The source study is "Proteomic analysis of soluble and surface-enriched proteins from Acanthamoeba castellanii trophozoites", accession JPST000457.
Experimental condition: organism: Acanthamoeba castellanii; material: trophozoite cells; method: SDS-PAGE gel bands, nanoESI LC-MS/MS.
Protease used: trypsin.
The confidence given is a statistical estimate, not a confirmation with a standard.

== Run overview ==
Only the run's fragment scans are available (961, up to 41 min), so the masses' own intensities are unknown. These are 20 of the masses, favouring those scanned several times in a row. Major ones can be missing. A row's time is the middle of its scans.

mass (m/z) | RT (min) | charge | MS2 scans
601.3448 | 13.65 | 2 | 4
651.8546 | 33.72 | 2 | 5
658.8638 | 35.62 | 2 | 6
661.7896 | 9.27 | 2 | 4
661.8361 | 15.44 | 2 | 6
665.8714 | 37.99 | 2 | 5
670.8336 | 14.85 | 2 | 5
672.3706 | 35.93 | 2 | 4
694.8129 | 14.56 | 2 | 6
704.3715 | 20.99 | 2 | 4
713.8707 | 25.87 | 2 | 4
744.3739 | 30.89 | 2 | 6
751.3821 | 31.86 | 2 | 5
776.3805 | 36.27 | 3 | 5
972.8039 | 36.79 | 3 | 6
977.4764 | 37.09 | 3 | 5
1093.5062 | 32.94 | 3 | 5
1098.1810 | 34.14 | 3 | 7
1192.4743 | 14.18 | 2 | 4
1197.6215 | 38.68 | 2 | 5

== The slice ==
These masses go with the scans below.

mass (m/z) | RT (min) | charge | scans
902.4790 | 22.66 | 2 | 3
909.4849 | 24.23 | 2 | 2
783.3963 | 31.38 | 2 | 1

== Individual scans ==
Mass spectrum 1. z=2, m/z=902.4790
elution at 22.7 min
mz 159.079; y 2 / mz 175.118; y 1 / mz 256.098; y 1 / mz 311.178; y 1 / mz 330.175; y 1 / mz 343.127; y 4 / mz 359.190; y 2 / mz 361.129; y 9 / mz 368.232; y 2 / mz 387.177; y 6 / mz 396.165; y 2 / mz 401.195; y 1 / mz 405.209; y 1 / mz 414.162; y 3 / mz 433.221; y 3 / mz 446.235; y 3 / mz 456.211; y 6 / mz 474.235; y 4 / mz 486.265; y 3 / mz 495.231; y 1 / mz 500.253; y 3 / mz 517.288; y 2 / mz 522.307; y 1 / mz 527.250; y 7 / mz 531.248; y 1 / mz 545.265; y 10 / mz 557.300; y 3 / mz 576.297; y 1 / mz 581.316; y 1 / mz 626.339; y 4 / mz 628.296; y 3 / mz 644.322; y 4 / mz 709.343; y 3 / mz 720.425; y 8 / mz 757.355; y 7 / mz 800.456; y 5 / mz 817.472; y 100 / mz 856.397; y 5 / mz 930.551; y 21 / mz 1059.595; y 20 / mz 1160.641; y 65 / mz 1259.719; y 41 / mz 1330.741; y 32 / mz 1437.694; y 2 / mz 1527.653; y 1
Top hit: SASDIAVTELPPTHPIR
Match probability: 99%
Matched peaks: 817.472 y7, 1160.641 y10, 1259.719 y11, 1330.741 y12, 930.551 y8, 1059.595 y9, 545.265 b6, 361.129 b4, 720.425 y6, 527.250 b6-H2O, 456.211 b5-H2O, 856.397 b9-H2O, 800.456 y7-NH3, 343.127 b4-H2O, 644.322 b7, 433.221 internal PPTH, 159.079 b2, 368.232 y3-NH3, 522.307 y4, 175.118 y1

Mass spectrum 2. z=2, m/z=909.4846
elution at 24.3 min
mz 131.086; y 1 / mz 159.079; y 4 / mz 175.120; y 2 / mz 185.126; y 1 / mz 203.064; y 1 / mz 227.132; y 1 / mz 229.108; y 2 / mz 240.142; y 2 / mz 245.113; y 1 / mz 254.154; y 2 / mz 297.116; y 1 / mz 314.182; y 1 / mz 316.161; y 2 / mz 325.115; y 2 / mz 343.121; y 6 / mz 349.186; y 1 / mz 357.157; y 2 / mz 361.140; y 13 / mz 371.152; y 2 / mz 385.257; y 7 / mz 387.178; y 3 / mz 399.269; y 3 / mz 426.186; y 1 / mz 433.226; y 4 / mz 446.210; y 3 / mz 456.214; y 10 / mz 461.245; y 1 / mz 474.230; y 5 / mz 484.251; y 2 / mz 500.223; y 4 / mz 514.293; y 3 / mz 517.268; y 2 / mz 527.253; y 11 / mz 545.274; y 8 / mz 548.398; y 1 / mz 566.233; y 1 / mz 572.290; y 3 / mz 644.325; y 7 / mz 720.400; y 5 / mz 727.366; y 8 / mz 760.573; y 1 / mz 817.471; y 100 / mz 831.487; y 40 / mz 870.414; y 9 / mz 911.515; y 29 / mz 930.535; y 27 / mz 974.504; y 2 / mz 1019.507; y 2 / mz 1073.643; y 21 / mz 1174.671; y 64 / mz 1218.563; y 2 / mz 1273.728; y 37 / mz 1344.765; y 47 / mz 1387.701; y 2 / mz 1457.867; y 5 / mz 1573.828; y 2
Compared with scan 1, the neutral mass is about 14.01 Da heavier. Recurring here: scan 1's b2, b7, y1, y7 and y8. Shifted by that mass: that scan's y10 to 1174.671, y11 to 1273.728, y12 to 1344.765.
Top hit: SASDIAVTE(me)LPPTHPIR
Match probability: 90%
Matched peaks: 817.471 y7, 1174.671 y10, 1344.765 y12, 1273.728 y11, 930.535 y8, 361.140 b4, 527.253 b6-H2O, 456.214 b5-H2O, 870.414 b9-H2O, 727.366 b8-H2O, 385.257 y3, 644.325 b7, 343.121 b4-H2O, 1457.867 y13, 159.079 b2, 175.120 y1, 245.113 internal TE(me)

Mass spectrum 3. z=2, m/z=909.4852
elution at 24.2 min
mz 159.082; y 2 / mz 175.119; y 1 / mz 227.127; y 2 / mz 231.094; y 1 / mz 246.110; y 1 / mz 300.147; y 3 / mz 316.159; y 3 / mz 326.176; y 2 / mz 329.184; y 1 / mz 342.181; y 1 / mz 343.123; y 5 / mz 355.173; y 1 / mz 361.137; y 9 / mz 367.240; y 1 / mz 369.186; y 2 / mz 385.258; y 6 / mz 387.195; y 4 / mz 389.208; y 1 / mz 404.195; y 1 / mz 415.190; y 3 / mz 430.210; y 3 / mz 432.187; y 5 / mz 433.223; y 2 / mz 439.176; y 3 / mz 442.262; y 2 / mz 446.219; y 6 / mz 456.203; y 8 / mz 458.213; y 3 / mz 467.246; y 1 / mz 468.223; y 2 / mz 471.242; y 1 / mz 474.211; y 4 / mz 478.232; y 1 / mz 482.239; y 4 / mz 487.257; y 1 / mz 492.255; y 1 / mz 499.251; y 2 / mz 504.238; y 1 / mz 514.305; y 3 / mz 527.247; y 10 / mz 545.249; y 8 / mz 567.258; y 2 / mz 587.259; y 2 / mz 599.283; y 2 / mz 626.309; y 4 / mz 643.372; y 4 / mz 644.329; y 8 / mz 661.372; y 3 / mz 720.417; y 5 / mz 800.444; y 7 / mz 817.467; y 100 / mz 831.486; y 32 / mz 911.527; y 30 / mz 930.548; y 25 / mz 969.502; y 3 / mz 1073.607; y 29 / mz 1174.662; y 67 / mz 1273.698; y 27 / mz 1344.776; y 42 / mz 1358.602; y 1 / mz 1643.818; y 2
The same precursor as scan 2 and at about the same time. Shared peaks include that scan's b4, b7, y1, y3, y7, y8, y10 and y12.
Top hit: SASDIAVTE(me)LPPTHPIR
Match probability: 90%
Matched peaks: 817.467 y7, 1174.662 y10, 1344.776 y12, 1073.607 y9, 930.548 y8, 527.247 b6-H2O, 361.137 b4, 545.249 b6, 456.203 b5-H2O, 644.329 b7, 800.444 y7-NH3, 385.258 y3, 343.123 b4-H2O, 720.417 y6, 626.309 b7-H2O, 474.211 b5, 433.223 internal PPTH, 175.119 y1, 246.110 b3

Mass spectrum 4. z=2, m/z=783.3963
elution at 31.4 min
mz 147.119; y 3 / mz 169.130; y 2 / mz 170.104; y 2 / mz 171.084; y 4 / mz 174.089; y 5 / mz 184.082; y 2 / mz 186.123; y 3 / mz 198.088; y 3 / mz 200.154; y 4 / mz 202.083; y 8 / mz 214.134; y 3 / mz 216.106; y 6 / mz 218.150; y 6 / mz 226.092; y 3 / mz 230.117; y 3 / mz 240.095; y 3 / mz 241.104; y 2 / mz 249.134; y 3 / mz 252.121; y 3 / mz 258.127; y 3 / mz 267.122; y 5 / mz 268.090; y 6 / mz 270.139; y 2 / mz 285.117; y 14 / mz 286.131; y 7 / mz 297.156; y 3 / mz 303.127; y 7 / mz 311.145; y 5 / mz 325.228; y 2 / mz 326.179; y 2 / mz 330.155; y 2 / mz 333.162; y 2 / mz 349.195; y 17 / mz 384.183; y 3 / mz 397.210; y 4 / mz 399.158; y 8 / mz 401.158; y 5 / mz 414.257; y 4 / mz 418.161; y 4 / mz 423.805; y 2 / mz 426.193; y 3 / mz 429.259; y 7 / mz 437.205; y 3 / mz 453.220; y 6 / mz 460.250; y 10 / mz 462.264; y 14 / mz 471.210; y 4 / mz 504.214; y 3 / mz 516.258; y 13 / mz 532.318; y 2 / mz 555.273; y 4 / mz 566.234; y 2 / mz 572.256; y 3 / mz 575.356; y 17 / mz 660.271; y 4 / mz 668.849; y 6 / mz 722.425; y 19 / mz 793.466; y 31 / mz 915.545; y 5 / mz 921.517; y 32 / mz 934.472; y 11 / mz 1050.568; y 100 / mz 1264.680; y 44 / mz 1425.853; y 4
Top hit: NSTNVEQAFLLMAK
Match probability: 99%
Matched peaks: 1050.568 y9, 921.517 y8, 793.466 y7, 722.425 y6, 575.356 y5, 349.195 y3, 285.117 b3-H2O, 399.158 b4-H2O, 202.083 b2, 303.127 b3, 218.150 y2, 174.089 a2

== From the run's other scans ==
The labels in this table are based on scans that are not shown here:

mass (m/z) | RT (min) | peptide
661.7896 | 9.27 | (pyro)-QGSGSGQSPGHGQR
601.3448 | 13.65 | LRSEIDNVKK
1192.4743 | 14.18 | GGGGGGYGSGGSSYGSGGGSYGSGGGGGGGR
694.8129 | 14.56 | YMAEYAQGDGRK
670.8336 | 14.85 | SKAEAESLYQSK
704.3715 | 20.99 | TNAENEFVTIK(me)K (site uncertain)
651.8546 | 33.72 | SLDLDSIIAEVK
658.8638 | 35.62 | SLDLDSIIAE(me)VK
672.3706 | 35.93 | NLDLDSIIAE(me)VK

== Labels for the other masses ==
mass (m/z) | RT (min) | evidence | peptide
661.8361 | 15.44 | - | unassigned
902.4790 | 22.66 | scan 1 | SASDIAVTELPPTHPIR
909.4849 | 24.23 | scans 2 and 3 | SASDIAVTE(me)LPPTHPIR
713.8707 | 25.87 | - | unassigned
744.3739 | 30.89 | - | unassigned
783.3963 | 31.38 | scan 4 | NSTNVEQAFLLMAK
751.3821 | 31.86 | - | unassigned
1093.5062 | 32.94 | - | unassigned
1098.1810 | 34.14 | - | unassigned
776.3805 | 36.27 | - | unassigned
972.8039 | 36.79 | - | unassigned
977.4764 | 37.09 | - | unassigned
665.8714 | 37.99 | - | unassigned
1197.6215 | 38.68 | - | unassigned